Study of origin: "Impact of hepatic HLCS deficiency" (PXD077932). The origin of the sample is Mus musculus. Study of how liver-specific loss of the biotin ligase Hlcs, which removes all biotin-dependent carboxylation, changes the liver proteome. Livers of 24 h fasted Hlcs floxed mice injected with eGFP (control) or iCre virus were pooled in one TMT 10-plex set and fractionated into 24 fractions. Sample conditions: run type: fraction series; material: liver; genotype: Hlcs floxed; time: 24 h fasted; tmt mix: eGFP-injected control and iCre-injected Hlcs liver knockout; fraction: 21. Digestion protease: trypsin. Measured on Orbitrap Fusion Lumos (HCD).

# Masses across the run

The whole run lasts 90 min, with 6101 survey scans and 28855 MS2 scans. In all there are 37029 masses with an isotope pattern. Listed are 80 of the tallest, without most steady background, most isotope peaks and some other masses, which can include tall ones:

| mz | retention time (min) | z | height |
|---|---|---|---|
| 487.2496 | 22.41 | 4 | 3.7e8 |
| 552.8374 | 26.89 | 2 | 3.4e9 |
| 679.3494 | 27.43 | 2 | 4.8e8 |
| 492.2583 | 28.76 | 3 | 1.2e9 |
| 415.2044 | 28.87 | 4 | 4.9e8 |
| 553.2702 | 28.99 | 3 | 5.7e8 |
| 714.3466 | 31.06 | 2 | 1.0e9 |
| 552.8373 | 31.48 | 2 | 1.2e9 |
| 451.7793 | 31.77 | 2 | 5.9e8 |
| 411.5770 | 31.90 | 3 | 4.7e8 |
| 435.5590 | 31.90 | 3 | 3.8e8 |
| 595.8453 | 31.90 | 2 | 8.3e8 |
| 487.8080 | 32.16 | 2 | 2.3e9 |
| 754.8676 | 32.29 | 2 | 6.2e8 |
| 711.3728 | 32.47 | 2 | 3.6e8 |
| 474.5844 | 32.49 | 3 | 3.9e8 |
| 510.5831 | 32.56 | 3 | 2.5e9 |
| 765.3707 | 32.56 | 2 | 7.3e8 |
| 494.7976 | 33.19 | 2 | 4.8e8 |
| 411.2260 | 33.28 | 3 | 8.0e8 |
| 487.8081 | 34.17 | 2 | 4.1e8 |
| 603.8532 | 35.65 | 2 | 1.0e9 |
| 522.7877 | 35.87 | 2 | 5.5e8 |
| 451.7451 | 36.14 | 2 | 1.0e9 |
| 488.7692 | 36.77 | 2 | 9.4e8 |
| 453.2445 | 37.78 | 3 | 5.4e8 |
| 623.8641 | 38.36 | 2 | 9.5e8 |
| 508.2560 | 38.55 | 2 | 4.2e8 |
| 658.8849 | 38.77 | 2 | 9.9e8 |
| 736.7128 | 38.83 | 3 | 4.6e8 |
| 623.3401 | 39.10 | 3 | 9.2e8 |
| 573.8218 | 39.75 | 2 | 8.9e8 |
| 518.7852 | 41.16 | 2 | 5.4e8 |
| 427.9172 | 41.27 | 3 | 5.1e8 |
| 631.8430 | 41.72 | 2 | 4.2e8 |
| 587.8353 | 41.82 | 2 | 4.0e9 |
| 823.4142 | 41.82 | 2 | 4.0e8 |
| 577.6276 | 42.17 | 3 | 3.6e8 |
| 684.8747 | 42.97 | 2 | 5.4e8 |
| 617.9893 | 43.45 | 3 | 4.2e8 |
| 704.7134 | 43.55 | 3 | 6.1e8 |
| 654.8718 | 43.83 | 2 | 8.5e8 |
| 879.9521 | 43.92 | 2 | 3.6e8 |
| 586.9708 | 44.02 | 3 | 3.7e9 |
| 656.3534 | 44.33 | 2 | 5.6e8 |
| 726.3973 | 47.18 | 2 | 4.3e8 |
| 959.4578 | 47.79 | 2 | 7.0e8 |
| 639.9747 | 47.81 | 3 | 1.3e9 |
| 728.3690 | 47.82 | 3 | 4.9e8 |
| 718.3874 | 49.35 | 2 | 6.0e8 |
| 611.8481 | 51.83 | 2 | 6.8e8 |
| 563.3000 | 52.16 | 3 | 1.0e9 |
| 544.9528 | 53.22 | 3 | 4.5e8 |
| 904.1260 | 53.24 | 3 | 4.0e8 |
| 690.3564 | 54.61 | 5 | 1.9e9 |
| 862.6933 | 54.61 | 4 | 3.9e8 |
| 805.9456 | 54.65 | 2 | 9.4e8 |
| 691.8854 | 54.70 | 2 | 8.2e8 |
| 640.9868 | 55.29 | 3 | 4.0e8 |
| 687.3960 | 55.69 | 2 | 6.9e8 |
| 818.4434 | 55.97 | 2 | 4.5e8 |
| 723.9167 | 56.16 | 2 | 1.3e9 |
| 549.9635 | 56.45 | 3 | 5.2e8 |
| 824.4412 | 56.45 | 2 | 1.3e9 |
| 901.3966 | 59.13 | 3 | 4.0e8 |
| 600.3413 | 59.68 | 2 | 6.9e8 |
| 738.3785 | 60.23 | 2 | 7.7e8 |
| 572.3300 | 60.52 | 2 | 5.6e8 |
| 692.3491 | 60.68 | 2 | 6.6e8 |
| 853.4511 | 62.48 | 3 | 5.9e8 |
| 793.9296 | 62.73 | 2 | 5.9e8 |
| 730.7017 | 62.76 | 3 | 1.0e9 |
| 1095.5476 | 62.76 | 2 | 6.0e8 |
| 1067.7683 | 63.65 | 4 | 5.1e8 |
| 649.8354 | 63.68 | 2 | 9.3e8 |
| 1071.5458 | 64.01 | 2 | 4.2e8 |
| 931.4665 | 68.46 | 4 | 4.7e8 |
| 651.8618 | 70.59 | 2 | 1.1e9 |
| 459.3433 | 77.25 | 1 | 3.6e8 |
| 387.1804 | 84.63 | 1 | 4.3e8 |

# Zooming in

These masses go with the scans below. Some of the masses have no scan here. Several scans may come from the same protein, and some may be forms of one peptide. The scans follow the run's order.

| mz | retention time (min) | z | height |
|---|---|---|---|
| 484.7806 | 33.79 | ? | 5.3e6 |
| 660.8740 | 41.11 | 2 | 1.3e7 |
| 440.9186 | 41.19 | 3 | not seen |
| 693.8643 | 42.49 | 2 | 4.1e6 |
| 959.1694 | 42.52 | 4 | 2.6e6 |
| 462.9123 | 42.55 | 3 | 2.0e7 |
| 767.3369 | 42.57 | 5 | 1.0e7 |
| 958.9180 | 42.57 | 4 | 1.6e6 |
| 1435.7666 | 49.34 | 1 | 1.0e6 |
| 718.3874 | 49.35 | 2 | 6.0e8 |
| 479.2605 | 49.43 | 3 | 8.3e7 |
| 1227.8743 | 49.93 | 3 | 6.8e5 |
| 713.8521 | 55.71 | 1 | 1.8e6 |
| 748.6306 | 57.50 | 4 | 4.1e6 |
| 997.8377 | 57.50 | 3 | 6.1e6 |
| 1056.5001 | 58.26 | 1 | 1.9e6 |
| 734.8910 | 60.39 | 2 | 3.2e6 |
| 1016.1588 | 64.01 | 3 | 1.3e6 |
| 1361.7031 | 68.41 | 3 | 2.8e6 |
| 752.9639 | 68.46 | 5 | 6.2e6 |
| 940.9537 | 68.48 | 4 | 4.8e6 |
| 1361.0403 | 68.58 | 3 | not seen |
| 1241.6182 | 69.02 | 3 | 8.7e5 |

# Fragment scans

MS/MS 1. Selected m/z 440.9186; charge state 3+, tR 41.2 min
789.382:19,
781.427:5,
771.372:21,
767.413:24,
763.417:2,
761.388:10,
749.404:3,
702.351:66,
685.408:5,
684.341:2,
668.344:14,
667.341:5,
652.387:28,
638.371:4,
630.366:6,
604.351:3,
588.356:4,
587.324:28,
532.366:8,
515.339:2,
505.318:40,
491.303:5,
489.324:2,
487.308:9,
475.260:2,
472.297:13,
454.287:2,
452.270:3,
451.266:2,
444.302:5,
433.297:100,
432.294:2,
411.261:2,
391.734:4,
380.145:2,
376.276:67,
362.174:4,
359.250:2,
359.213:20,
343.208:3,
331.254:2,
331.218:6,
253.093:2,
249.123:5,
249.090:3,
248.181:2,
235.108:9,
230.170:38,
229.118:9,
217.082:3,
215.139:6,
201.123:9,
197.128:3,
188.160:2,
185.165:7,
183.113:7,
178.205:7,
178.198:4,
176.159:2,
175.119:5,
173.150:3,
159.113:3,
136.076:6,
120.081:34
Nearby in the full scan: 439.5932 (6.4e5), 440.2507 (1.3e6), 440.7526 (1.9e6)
Rank 1: [+229.1629]-EIDDSVGK[+229.1629]
Assignment confidence: near certain, 99%
Interpreted peaks: 201.123 (internal ID-CO); 229.118 (internal ID); 230.170 (tag ion); 331.218 (a1); 359.213 (b1); 359.250 (y1-NH3); 376.276 (y1); 433.297 (y2); 444.302 (a2); 454.287 (b2-H2O); 472.297 (b2); 515.339 (y3-NH3); 532.366 (y3); 587.324 (b3); 684.341 (b4-H2O); 702.351 (b4); 761.388 (a5); 771.372 (b5-H2O); 789.382 (b5)

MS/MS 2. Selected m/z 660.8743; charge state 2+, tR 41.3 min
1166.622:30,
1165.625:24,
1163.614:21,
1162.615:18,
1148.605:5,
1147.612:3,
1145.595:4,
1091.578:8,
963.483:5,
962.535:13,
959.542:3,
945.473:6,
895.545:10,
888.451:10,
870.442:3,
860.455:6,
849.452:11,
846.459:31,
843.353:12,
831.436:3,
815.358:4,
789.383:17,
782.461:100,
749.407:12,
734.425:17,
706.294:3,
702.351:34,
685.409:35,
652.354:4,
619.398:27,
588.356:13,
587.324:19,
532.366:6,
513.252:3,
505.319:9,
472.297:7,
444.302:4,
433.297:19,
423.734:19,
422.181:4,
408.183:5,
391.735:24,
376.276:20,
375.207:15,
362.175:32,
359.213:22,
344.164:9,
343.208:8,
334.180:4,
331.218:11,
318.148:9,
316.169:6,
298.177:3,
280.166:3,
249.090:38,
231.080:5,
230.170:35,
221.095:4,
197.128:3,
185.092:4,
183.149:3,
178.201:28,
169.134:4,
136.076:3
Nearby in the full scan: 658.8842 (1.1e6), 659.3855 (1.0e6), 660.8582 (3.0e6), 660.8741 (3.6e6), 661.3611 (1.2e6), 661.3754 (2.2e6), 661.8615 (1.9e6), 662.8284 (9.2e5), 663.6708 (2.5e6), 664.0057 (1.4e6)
The same neutral mass as scan 1, at another charge and at about the same time. Shared peaks include that scan's b1, b2, b3, b4, b5, y1, y2 and y3.
Rank 1: [+229.1629]-EIDDSVGK[+229.1629]
Assignment confidence: near certain, 99%
Interpreted peaks: 230.170 (tag ion); 331.218 (a1); 359.213 (b1); 376.276 (y1); 433.297 (y2); 444.302 (a2); 472.297 (b2); 532.366 (y3); 587.324 (b3); 619.398 (y4); 702.351 (b4); 734.425 (y5); 789.383 (b5); 831.436 (y6-H2O); 849.452 (y6); 860.455 (a6); 870.442 (b6-H2O); 888.451 (b6); 945.473 (b7); 962.535 (y7)

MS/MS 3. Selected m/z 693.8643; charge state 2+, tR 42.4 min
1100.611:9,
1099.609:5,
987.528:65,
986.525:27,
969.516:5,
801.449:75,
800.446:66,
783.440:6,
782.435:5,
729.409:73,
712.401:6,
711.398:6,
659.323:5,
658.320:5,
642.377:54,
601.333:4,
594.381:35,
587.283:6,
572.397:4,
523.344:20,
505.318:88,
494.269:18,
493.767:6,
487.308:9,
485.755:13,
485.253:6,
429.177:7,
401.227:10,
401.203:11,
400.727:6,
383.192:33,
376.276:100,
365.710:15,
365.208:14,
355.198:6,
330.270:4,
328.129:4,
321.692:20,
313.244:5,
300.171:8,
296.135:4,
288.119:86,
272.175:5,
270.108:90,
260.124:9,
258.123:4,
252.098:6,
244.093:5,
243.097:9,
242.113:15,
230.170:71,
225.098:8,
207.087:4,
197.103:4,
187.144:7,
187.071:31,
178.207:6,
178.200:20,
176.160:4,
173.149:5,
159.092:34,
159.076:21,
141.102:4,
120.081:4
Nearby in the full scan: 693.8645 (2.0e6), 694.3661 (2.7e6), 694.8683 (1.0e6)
Rank 1: DATLWASHEK[+229.1629]
Assignment confidence: near certain, 99%
Interpreted peaks: 159.076 (a2); 159.092 (W immonium); 187.071 (b2); 197.103 (internal SH-CO); 207.087 (internal SH-H2O); 225.098 (internal SH); 230.170 (tag ion); 258.123 (internal WA); 260.124 (a3); 270.108 (b3-H2O); 272.175 (internal LW-CO); 288.119 (b3); 296.135 (internal ASH); 300.171 (internal LW); 376.276 (y1); 383.192 (b4-H2O); 400.727 (y5 2+); 401.203 (b4); 485.253 (y6-NH3 2+); 487.308 (y2-H2O); 493.767 (y6 2+); 505.318 (y2); 587.283 (b5); 642.377 (y3); 658.320 (b6); 711.398 (y4-H2O); 729.409 (y4); 782.435 (y5-H2O); 800.446 (y5); 986.525 (y6); 1099.609 (y7)

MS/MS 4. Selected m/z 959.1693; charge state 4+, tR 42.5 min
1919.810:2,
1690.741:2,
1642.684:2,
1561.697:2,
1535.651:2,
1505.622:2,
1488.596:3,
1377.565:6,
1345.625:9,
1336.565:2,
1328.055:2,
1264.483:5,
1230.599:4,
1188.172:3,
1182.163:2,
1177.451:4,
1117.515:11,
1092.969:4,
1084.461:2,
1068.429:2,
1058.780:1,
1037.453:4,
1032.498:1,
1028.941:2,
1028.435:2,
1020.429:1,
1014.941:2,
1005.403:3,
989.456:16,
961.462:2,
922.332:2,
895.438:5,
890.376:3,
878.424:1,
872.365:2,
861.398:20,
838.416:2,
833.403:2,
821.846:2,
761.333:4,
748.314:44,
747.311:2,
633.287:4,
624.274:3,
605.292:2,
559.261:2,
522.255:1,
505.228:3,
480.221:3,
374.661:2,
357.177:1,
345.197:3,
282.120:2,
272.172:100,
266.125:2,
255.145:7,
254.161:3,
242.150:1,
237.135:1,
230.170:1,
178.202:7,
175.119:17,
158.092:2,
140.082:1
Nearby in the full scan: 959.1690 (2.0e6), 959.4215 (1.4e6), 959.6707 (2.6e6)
Rank 1: [+229.1629]-DC[+57.0215]QDIQQLDSEENDHQLSGDDEHGSHVQDPR selected as M+1
Assignment confidence: near certain, 99%
Interpreted peaks: 158.092 (y1-NH3); 175.119 (y1); 230.170 (tag ion); 237.135 (internal HV); 242.150 (internal IQ); 254.161 (y2-H2O); 255.145 (y2-NH3); 266.125 (internal HQ); 272.172 (y2); 282.120 (internal HGS); 345.197 (b1); 357.177 (internal QDI); 480.221 (internal HVQD); 505.228 (b2); 605.292 (a3); 633.287 (b3); 748.314 (b4); 833.403 (a5); 838.416 (y7); 861.398 (b5); 895.438 (y8); 961.462 (a6); 989.456 (b6); 1014.941 (y18 2+); 1020.429 (b15-NH3 2+); 1028.941 (b15 2+); 1032.498 (y9); 1084.461 (b16-NH3 2+); 1092.969 (b16 2+); 1117.515 (b7); 1230.599 (b8); 1328.055 (b21-NH3 2+); 1336.565 (b21 2+); 1345.625 (b9); 1535.651 (y14); 1561.697 (b11); 1690.741 (b12); 1919.810 (b14)

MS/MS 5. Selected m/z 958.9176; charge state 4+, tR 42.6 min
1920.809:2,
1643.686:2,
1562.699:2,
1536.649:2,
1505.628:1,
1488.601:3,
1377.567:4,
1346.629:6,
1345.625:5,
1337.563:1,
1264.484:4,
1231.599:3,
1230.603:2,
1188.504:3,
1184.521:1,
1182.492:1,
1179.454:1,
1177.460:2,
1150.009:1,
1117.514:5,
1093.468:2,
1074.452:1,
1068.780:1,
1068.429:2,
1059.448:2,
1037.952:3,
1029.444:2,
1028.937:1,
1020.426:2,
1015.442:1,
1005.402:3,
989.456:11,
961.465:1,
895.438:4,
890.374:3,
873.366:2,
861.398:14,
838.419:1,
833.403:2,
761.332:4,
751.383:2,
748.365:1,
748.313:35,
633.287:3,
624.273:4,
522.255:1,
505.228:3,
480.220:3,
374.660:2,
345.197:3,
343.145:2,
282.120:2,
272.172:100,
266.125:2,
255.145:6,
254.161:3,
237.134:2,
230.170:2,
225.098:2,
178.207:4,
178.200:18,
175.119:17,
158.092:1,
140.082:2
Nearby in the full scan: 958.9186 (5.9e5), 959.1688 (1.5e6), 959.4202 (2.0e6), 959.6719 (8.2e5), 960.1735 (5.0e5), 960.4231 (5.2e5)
Rank 1: [+229.1629]-DC[+57.0215]QDIQQLDSEENDHQLSGDDEHGSHVQDPR
Assignment confidence: near certain, 99%
Interpreted peaks: 158.092 (y1-NH3); 175.119 (y1); 225.098 (internal SH); 230.170 (tag ion); 237.134 (internal HV); 254.161 (y2-H2O); 255.145 (y2-NH3); 266.125 (internal HQ); 272.172 (y2); 282.120 (internal HGS); 345.197 (b1); 480.220 (internal HVQD); 505.228 (b2); 633.287 (b3); 748.313 (b4); 751.383 (y6); 833.403 (a5); 838.419 (y7); 861.398 (b5); 895.438 (y8); 961.465 (a6); 989.456 (b6); 1020.426 (b15-NH3 2+); 1028.937 (b15 2+); 1029.444 (b15 2+ iso1); 1117.514 (b7); 1184.521 (b18-NH3 2+); 1230.603 (b8); 1231.599 (b8 iso1); 1345.625 (b9); 1346.629 (b9 iso1)

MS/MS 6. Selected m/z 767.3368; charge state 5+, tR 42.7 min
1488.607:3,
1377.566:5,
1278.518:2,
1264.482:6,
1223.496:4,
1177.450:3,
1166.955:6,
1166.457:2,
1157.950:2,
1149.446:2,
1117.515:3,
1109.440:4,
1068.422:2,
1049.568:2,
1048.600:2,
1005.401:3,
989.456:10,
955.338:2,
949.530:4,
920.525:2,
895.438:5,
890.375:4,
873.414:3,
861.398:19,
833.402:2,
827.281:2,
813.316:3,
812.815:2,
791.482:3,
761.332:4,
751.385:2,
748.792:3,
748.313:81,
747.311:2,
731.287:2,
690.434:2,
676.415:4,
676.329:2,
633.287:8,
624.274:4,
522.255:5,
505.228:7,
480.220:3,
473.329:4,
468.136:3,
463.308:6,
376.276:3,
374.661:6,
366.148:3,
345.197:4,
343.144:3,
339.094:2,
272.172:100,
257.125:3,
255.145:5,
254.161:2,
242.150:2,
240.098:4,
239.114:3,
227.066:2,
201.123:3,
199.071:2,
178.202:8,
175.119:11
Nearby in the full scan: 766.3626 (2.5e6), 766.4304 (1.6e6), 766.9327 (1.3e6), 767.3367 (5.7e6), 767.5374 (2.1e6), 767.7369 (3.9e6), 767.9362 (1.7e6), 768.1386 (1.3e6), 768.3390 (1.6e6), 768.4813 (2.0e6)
Same neutral mass as scan 5, in a different charge state and at about the same time. Recurring here: that scan's b4, b5, b6, b7, y1, y2, y6 and y8.
Rank 1: [+229.1629]-DC[+57.0215]QDIQQLDSEENDHQLSGDDEHGSHVQDPR
Assignment confidence: very likely, 90%
Interpreted peaks: 175.119 (y1); 201.123 (internal LS); 242.150 (internal IQ); 254.161 (y2-H2O); 255.145 (y2-NH3); 257.125 (internal QQ); 272.172 (y2); 345.197 (b1); 480.220 (internal HVQD); 505.228 (b2); 633.287 (b3); 731.287 (b4-NH3); 748.313 (b4); 751.385 (y6); 833.402 (a5); 861.398 (b5); 895.438 (y8); 989.456 (b6); 1117.515 (b7)

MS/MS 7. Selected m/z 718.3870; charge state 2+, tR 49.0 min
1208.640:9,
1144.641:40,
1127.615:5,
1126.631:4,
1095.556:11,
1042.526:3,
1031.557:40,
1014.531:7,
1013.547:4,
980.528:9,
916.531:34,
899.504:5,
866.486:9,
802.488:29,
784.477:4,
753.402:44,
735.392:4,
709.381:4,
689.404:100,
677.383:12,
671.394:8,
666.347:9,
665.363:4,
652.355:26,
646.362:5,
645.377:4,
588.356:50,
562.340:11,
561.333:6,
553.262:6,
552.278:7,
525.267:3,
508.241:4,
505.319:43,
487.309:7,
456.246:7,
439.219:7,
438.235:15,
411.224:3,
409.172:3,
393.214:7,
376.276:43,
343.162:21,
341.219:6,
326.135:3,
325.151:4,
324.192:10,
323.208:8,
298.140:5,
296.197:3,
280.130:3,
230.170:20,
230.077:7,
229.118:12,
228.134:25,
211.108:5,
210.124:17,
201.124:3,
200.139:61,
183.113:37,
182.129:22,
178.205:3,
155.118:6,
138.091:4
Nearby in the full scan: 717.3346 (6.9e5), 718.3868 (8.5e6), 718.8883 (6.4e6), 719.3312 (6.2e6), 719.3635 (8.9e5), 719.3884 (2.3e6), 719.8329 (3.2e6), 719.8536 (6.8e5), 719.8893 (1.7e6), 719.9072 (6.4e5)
Rank 1: QVLDNLTM[+15.9949]EK[+229.1629]
Assignment confidence: near certain, 99%
Interpreted peaks: 200.139 (a2); 201.124 (internal LD-CO); 210.124 (b2-H2O); 211.108 (b2-NH3); 228.134 (b2); 229.118 (internal LD); 230.077 (internal DN); 230.170 (tag ion); 323.208 (b3-H2O); 324.192 (b3-NH3); 341.219 (b3); 343.162 (internal LDN); 376.276 (y1); 438.235 (b4-H2O); 439.219 (b4-NH3); 456.246 (b4); 487.309 (y2-H2O); 505.319 (y2); 552.278 (b5-H2O); 553.262 (b5-NH3); 588.356 (y3-CH4SO); 652.355 (y3); 665.363 (b6-H2O); 666.347 (b6-NH3); 689.404 (y4-CH4SO); 709.381 (precursor-H2O 2+); 735.392 (y4-H2O); 753.402 (y4); 802.488 (y5-CH4SO); 866.486 (y5); 916.531 (y6-CH4SO); 980.528 (y6); 1031.557 (y7-CH4SO); 1095.556 (y7); 1144.641 (y8-CH4SO); 1208.640 (y8)

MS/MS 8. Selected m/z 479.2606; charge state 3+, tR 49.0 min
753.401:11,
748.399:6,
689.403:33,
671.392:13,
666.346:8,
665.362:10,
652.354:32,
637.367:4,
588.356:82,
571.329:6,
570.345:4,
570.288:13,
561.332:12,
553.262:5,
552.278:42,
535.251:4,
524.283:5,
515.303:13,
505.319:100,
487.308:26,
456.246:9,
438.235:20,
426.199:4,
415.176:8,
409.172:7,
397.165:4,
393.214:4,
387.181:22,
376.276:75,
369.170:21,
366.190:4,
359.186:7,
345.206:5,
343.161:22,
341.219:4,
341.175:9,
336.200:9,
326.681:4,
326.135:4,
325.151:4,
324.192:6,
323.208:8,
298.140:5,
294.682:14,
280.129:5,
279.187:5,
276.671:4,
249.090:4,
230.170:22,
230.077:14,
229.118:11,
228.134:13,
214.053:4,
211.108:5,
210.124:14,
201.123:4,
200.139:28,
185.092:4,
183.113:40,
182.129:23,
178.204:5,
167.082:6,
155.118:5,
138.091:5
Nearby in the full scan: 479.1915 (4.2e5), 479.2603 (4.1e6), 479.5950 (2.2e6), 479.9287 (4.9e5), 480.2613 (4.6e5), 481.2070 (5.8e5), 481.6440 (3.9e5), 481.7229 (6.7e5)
Same neutral mass as scan 7, in a different charge state and at about the same time. Recurring here: scan 7's b2, b3, b4, y1, y2, y3 and y4.
Rank 1: QVLDNLTM[+15.9949]EK[+229.1629]
Assignment confidence: near certain, 99%
Interpreted peaks: 200.139 (a2); 201.123 (internal LD-CO); 210.124 (b2-H2O); 211.108 (b2-NH3); 228.134 (b2); 229.118 (internal LD); 230.077 (internal DN); 230.170 (tag ion); 249.090 (internal TM[+15.9949]); 294.682 (y3-CH4SO 2+); 323.208 (b3-H2O); 324.192 (b3-NH3); 326.681 (y3 2+); 341.219 (b3); 343.161 (internal LDN); 376.276 (y1); 438.235 (b4-H2O); 456.246 (b4); 487.308 (y2-H2O); 505.319 (y2); 552.278 (b5-H2O); 553.262 (b5-NH3); 570.288 (b5); 588.356 (y3-CH4SO); 652.354 (y3); 665.362 (b6-H2O); 666.346 (b6-NH3); 689.403 (y4-CH4SO); 753.401 (y4)

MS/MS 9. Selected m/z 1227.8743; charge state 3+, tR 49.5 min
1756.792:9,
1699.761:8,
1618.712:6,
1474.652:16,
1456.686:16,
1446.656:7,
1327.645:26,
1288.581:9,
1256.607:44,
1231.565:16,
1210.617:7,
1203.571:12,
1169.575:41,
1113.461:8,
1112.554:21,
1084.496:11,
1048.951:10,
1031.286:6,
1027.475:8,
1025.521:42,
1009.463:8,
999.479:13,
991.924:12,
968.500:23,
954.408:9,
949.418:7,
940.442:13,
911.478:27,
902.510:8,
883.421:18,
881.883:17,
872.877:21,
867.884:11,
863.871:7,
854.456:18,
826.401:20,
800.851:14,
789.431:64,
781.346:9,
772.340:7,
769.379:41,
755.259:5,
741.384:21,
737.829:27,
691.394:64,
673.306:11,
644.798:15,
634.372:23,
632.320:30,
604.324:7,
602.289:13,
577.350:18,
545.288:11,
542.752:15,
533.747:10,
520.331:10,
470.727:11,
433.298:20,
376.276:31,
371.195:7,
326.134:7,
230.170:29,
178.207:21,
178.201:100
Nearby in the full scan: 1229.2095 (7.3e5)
Rank 1: [+229.1629]-GGSGGSHGGGSGFGGESGGSYGGGEEASGSGGGYGGGSGK[+229.1629]
Assignment confidence: near certain, 99%
Interpreted peaks: 230.170 (tag ion); 376.276 (y1); 433.298 (y2); 470.727 (b10 2+); 520.331 (y3); 533.747 (b12-H2O 2+); 542.752 (b12 2+); 545.288 (b5); 577.350 (y4); 604.324 (a6); 632.320 (b6); 634.372 (y5); 644.798 (b14 2+); 673.306 (b15 2+); 691.394 (y6); 737.829 (b16 2+); 741.384 (a7); 769.379 (b7); 772.340 (b17-H2O 2+); 781.346 (b17 2+); 800.851 (b18-H2O 2+); 826.401 (b8); 854.456 (y7); 872.877 (b20-H2O 2+); 881.883 (b20 2+); 883.421 (b9); 911.478 (y8); 940.442 (b10); 954.408 (b21-H2O 2+); 968.500 (y9); 991.924 (b22 2+); 999.479 (a11); 1009.463 (b11-H2O); 1025.521 (y10); 1027.475 (b11); 1048.951 (b24 2+); 1084.496 (b12); 1112.554 (y11); 1113.461 (b25 2+); 1169.575 (y12); 1203.571 (a13); 1231.565 (b13); 1256.607 (y13); 1288.581 (b14); 1327.645 (y14); 1446.656 (a16); 1456.686 (y15); 1474.652 (b16); 1618.712 (b18); 1699.761 (y18); 1756.792 (y19)

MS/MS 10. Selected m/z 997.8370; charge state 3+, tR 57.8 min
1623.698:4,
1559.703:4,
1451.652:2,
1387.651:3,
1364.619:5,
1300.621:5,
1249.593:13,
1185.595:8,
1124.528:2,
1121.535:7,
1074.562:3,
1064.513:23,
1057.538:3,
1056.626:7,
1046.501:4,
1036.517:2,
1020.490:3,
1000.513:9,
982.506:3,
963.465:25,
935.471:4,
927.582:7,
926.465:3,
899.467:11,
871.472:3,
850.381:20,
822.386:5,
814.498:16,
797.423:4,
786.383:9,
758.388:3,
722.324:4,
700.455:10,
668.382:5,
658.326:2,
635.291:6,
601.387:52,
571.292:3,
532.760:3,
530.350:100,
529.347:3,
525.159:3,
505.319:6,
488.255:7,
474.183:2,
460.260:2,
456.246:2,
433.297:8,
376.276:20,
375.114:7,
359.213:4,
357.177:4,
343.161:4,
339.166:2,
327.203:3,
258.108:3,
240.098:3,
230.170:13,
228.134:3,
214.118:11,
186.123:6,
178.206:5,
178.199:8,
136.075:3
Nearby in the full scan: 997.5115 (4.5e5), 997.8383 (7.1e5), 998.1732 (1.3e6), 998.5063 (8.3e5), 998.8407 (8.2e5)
Rank 1: [+229.1629]-EEM[+15.9949]SQLTGQN[+0.9840]SGDVNVEINVAPGK[+229.1629]
Assignment confidence: near certain, 98%
Interpreted peaks: 186.123 (internal VN-CO); 214.118 (internal VN); 228.134 (internal IN); 230.170 (tag ion); 327.203 (internal INV); 339.166 (internal EIN-H2O); 343.161 (internal NVE); 357.177 (internal EIN); 359.213 (b1); 375.114 (internal N[+0.9840]SGD); 376.276 (y1); 433.297 (y2); 456.246 (internal NVEI); 460.260 (a2); 488.255 (b2); 530.350 (y3); 571.292 (b3-CH4SO); 601.387 (y4); 635.291 (b3); 658.326 (b4-CH4SO); 700.455 (y5); 722.324 (b4); 786.383 (b5-CH4SO); 814.498 (y6); 822.386 (a5); 850.381 (b5); 899.467 (b6-CH4SO); 927.582 (y7); 935.471 (a6); 963.465 (b6); 1000.513 (b7-CH4SO); 1036.517 (a7); 1046.501 (b7-H2O); 1056.626 (y8); 1057.538 (b8-CH4SO); 1064.513 (b7); 1121.535 (b8); 1185.595 (b9-CH4SO); 1249.593 (b9); 1300.621 (b10-CH4SO); 1364.619 (b10); 1387.651 (b11-CH4SO); 1451.652 (b11); 1559.703 (b13-CH4SO); 1623.698 (b13)

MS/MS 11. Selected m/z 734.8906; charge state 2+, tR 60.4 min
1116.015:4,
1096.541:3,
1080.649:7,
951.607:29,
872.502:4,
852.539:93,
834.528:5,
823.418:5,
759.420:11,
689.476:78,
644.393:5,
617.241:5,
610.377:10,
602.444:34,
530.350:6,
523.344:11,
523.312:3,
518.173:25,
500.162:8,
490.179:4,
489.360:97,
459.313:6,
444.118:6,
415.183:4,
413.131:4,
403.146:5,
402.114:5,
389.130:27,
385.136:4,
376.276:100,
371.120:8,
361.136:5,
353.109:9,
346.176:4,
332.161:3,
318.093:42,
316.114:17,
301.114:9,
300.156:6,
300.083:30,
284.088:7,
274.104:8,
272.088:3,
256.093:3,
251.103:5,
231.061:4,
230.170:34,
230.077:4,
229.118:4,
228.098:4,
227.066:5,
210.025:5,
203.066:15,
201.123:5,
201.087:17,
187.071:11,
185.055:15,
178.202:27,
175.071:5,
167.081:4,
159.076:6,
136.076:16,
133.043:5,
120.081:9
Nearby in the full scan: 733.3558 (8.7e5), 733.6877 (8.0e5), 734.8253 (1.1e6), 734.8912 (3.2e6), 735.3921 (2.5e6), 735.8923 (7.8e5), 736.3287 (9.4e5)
Rank 1: DSDAEVYSIIK[+229.1629]
Assignment confidence: near certain, 99%
Interpreted peaks: 136.076 (Y immonium); 159.076 (internal DA-CO); 175.071 (a2); 185.055 (b2-H2O); 187.071 (internal DA); 201.087 (internal AE); 201.123 (internal SI); 203.066 (b2); 229.118 (internal EV); 230.170 (tag ion); 251.103 (internal YS); 256.093 (internal SDA-H2O); 274.104 (internal SDA); 300.083 (b3-H2O); 300.156 (internal AEV); 316.114 (internal DAE); 318.093 (b3); 361.136 (a4); 371.120 (b4-H2O); 376.276 (y1); 389.130 (b4); 403.146 (internal SDAE); 415.183 (internal DAEV); 489.360 (y2); 490.179 (a5); 500.162 (b5-H2O); 518.173 (b5); 602.444 (y3); 617.241 (b6); 689.476 (y4); 834.528 (y5-H2O); 852.539 (y5); 951.607 (y6); 1080.649 (y7)

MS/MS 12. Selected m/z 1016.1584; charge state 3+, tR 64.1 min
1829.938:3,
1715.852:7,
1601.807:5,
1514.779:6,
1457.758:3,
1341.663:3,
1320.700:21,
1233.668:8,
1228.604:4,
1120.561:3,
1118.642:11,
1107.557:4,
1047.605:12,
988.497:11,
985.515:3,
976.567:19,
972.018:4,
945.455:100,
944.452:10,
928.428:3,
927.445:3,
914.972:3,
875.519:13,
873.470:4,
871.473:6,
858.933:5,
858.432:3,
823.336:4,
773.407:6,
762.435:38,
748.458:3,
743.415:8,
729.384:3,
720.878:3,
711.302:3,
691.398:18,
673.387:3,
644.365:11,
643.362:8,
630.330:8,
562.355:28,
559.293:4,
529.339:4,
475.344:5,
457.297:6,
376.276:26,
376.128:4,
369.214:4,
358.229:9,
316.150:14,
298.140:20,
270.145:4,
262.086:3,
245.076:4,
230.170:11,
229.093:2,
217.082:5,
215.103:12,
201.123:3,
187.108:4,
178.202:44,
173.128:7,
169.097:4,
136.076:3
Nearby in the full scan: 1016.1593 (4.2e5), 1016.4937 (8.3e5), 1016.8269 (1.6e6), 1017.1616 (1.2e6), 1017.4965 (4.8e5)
Rank 1: VDTVNNM[+15.9949]ADELINSGHSDAATIAEWK[+229.1629]
Assignment confidence: near certain, 99%
Interpreted peaks: 173.128 (internal TV-CO); 187.108 (a2); 201.123 (internal TV); 215.103 (b2); 217.082 (internal DT); 229.093 (internal NN); 230.170 (tag ion); 245.076 (internal DE); 262.086 (internal NM[+15.9949]); 298.140 (b3-H2O); 316.150 (b3); 376.128 (internal NNM[+15.9949]); 376.276 (y1); 562.355 (y2); 673.387 (y3-H2O); 691.398 (y3); 729.384 (y11 2+); 762.435 (y4); 858.432 (y14 2+); 858.933 (y14 2+ iso1); 875.519 (y5); 914.972 (y15 2+); 976.567 (y6); 1047.605 (y7); 1118.642 (y8); 1120.561 (y19-NH3 2+); 1233.668 (y9); 1320.700 (y10); 1457.758 (y11); 1514.779 (y12); 1601.807 (y13); 1715.852 (y14)

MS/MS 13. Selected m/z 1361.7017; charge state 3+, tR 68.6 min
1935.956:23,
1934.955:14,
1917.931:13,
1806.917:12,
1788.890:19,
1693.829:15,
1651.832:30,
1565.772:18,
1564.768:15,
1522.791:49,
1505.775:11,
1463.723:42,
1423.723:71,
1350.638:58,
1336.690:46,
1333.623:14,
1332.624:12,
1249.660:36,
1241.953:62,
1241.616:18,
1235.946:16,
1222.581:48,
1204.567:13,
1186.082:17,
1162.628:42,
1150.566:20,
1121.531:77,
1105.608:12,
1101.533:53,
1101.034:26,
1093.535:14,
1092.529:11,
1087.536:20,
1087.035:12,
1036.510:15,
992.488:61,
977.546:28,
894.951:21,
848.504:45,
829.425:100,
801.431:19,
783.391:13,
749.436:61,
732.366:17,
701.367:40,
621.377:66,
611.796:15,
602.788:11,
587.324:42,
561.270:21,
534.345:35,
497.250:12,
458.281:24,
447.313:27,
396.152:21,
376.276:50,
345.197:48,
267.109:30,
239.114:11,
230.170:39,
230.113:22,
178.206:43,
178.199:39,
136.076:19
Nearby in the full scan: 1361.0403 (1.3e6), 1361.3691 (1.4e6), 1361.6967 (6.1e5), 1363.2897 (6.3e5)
Rank 1: [+229.1629]-K[+229.1629]DIEN[+0.9840]QYETQITQIEHEVSSSGQEVQSSAK[+229.1629] selected as M+2
Assignment confidence: toss-up, 50%
Not ruled out: [+229.1629]-K[+229.1629]DIENQYETQ[+0.9840]ITQIEHEVSSSGQEVQSSAK[+229.1629] selected as M+2 [long shot, 15%]; [+229.1629]-K[+229.1629]DIENQ[+0.9840]YETQITQIEHEVSSSGQEVQSSAK[+229.1629] selected as M+2 [long shot, 10%]; [+229.1629]-K[+229.1629]DIENQYETQITQ[+0.9840]IEHEVSSSGQEVQSSAK[+229.1629] selected as M+2 [long shot, 10%]
Interpreted peaks for the leading candidate: 136.076 (Y immonium); 230.170 (tag ion); 376.276 (y1); 396.152 (internal EHE); 447.313 (y2); 534.345 (y3); 621.377 (y4); 749.436 (y5); 848.504 (y6); 894.951 (y15 2+); 977.546 (y7); 1105.608 (y8); 1162.628 (y9); 1249.660 (y10); 1336.690 (y11); 1423.723 (y12); 1505.775 (y13-NH3); 1522.791 (y13); 1651.832 (y14); 1788.890 (y15); 1917.931 (y16)

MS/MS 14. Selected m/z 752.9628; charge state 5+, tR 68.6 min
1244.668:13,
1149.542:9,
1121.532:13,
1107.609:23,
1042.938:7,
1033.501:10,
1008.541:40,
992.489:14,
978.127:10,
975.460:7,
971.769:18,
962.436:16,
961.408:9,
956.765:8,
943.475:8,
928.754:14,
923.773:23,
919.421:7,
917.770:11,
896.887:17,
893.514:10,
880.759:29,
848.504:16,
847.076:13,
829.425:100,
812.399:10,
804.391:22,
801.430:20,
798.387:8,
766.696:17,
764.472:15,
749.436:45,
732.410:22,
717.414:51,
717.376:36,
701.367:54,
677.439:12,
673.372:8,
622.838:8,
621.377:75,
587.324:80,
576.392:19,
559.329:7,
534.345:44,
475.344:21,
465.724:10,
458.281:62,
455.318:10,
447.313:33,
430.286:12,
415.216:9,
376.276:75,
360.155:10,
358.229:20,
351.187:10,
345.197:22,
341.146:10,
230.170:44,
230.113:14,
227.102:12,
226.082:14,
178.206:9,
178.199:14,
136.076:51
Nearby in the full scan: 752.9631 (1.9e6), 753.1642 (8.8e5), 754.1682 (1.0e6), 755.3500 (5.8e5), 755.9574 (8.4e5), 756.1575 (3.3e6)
Rank 1: [+229.1629]-DIENQYETQITQIEHEVSSSGQEVQSSAK[+229.1629] with a calcium ion in place of two protons (+37.947 Da) (unlocalised)
Assignment confidence: very likely, 90%
Interpreted peaks: 136.076 (Y immonium); 230.113 (internal TQ); 230.170 (tag ion); 345.197 (b1); 376.276 (y1); 430.286 (a2); 447.313 (y2); 458.281 (b2); 534.345 (y3); 559.329 (a3); 587.324 (b3); 621.377 (y4); 673.372 (a4); 701.367 (b4); 732.410 (y5-NH3); 749.436 (y5); 766.696 (y19 3+); 801.430 (a5); 804.391 (y20 3+); 812.399 (b5-NH3); 829.425 (b5); 847.076 (y21 3+); 848.504 (y6); 880.759 (y22 3+); 923.773 (y23 3+); 975.460 (b6-NH3); 978.127 (y24 3+); 992.489 (b6); 1121.532 (b7); 1149.542 (y19 2+)

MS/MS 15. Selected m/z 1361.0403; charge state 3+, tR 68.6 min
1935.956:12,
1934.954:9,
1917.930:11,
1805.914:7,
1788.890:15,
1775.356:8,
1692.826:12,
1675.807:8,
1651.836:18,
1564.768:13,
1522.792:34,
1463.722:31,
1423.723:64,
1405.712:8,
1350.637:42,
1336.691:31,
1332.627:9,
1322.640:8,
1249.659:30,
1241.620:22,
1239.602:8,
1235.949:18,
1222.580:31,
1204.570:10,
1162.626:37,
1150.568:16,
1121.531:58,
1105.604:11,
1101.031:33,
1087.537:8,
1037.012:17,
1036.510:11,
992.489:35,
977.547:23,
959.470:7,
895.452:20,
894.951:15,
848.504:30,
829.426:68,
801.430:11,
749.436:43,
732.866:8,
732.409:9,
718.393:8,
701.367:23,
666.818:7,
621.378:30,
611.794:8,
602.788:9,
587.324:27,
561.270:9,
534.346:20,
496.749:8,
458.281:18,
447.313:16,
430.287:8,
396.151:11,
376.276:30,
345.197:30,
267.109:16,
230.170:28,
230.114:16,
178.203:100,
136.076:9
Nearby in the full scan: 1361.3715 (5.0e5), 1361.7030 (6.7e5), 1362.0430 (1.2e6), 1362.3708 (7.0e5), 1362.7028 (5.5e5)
Rank 1: [+229.1629]-K[+229.1629]DIENQYETQITQIEHEVSSSGQEVQSSAK[+229.1629] selected as M+1
Assignment confidence: near certain, 98%
Interpreted peaks: 136.076 (Y immonium); 230.170 (tag ion); 376.276 (y1); 396.151 (internal EHE); 430.287 (y2-NH3); 447.313 (y2); 534.346 (y3); 621.378 (y4); 732.409 (y5-NH3); 749.436 (y5); 848.504 (y6); 894.951 (y15 2+); 895.452 (y15 2+ iso1); 959.470 (y16 2+); 977.547 (y7); 1105.604 (y8); 1162.626 (y9); 1249.659 (y10); 1336.691 (y11); 1405.712 (y12-H2O); 1423.723 (y12); 1522.792 (y13); 1651.836 (y14); 1788.890 (y15); 1917.930 (y16)

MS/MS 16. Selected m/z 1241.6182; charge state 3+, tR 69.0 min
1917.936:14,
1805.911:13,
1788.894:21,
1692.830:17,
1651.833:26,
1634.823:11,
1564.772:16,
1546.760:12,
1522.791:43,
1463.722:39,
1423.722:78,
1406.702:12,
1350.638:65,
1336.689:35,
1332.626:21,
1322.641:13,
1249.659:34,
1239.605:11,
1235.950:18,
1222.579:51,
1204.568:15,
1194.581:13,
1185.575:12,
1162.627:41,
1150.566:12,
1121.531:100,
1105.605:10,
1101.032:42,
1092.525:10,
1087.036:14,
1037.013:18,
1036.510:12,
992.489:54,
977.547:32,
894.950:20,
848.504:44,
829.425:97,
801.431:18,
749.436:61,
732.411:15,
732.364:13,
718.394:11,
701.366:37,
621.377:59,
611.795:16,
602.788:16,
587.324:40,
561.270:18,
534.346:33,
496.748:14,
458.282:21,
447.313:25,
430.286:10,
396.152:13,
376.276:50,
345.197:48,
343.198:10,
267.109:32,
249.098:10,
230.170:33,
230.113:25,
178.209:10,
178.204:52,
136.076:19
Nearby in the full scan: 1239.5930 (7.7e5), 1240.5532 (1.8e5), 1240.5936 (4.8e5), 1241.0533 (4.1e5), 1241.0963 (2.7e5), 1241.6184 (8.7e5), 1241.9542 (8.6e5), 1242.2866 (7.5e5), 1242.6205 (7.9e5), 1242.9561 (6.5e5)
Compared with scan 14, the neutral mass is about 37.94 Da lighter. The peaks in common include scan 14's b6, b7, y1, y2, y3, y4, y5 and y6.
Rank 1: [+229.1629]-DIENQYETQITQIEHEVSSSGQEVQSSAK[+229.1629]
Assignment confidence: near certain, 99%
Interpreted peaks: 136.076 (Y immonium); 230.113 (internal TQ); 230.170 (tag ion); 249.098 (internal EH-H2O); 267.109 (internal EH); 343.198 (internal TQI); 345.197 (b1); 376.276 (y1); 396.152 (internal EHE); 430.286 (a2); 447.313 (y2); 458.282 (b2); 534.346 (y3); 587.324 (b3); 621.377 (y4); 701.366 (b4); 732.411 (y5-NH3); 749.436 (y5); 801.431 (a5); 829.425 (b5); 848.504 (y6); 894.950 (y15 2+); 977.547 (y7); 992.489 (b6); 1036.510 (b15 2+); 1037.013 (b15 2+ iso1); 1092.525 (b16-NH3 2+); 1101.032 (b16 2+); 1105.605 (y8); 1121.531 (b7); 1150.566 (b17 2+); 1162.627 (y9); 1185.575 (b18-NH3 2+); 1194.581 (a8); 1204.568 (b8-H2O); 1222.579 (b8); 1235.950 (precursor-NH3 3+); 1249.659 (y10); 1322.641 (a9); 1332.626 (b9-H2O); 1336.689 (y11); 1350.638 (b9); 1406.702 (y12-NH3); 1423.722 (y12); 1463.722 (b10); 1522.791 (y13); 1546.760 (b11-H2O); 1564.772 (b11); 1651.833 (y14); 1692.830 (b12); 1788.894 (y15); 1805.911 (b13); 1917.936 (y16)

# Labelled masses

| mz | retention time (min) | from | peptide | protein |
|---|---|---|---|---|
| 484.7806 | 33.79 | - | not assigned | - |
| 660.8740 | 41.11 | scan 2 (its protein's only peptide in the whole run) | [+229.1629]-EIDDSVGK[+229.1629] | Galns (rests on one peptide) |
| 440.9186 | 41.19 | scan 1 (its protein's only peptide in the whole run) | [+229.1629]-EIDDSVGK[+229.1629] | Galns (rests on one peptide) |
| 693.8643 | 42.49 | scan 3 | DATLWASHEK[+229.1629] | Shmt1 |
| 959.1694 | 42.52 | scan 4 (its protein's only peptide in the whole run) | [+229.1629]-DC[+57.0215]QDIQQLDSEENDHQLSGDDEHGSHVQDPR selected as M+1 | Asgr2 (rests on one peptide) |
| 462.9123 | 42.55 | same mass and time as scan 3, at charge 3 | DATLWASHEK[+229.1629] | Shmt1 |
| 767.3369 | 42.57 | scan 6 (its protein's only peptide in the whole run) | [+229.1629]-DC[+57.0215]QDIQQLDSEENDHQLSGDDEHGSHVQDPR | Asgr2 (rests on one peptide) |
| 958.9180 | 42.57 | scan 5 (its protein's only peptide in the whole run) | [+229.1629]-DC[+57.0215]QDIQQLDSEENDHQLSGDDEHGSHVQDPR | Asgr2 (rests on one peptide) |
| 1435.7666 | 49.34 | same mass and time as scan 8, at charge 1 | QVLDNLTM[+15.9949]EK[+229.1629] | KRT9 of Homo sapiens (or a close relative), a contaminant |
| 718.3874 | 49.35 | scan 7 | QVLDNLTM[+15.9949]EK[+229.1629] | KRT9 of Homo sapiens (or a close relative), a contaminant |
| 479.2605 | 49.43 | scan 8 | QVLDNLTM[+15.9949]EK[+229.1629] | KRT9 of Homo sapiens (or a close relative), a contaminant |
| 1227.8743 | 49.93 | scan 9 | [+229.1629]-GGSGGSHGGGSGFGGESGGSYGGGEEASGSGGGYGGGSGK[+229.1629] | KRT9 of Homo sapiens (or a close relative), a contaminant |
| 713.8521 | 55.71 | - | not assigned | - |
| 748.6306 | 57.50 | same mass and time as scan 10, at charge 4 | [+229.1629]-EEM[+15.9949]SQLTGQN[+0.9840]SGDVNVEINVAPGK[+229.1629] | KRT9 of Homo sapiens (or a close relative), a contaminant |
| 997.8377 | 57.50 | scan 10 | [+229.1629]-EEM[+15.9949]SQLTGQN[+0.9840]SGDVNVEINVAPGK[+229.1629] | KRT9 of Homo sapiens (or a close relative), a contaminant |
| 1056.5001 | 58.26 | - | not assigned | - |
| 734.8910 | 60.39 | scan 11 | DSDAEVYSIIK[+229.1629] | Shmt1 |
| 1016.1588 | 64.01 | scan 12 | VDTVNNM[+15.9949]ADELINSGHSDAATIAEWK[+229.1629] | Sptbn1 |
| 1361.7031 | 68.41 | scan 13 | [+229.1629]-K[+229.1629]DIEN[+0.9840]QYETQITQIEHEVSSSGQEVQSSAK[+229.1629] selected as M+2 (uncertain) | KRT9 of Homo sapiens (or a close relative), a contaminant |
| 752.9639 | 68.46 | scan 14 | [+229.1629]-DIENQYETQITQIEHEVSSSGQEVQSSAK[+229.1629] and a calcium ion in place of two protons (+37.947 Da), position not fixed by the fragments | KRT9 of Homo sapiens (or a close relative), a contaminant |
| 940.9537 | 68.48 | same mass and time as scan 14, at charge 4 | [+229.1629]-DIENQYETQITQIEHEVSSSGQEVQSSAK[+229.1629] + a calcium ion in place of two protons (+37.947 Da) (site open) | KRT9 of Homo sapiens (or a close relative), a contaminant |
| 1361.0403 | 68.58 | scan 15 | [+229.1629]-K[+229.1629]DIENQYETQITQIEHEVSSSGQEVQSSAK[+229.1629] selected as M+1 | KRT9 of Homo sapiens (or a close relative), a contaminant |
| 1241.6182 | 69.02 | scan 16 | [+229.1629]-DIENQYETQITQIEHEVSSSGQEVQSSAK[+229.1629] | KRT9 of Homo sapiens (or a close relative), a contaminant |

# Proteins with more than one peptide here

- Scans 3 and 11: 2 peptides of Serine hydroxymethyltransferase, cytosolic (Shmt1, P50431). These scans cover residues 5-14 and 22-32 of its 478 residues.
- Scans 7, 8, 9, 10, 13, 14, 15 and 16: 5 peptides of Keratin, type I cytoskeletal 9 (KRT9, P35527, Homo sapiens), a common contaminant. These scans cover residues 262-271, 294-317, 339-368 and 580-619 of its 623 residues.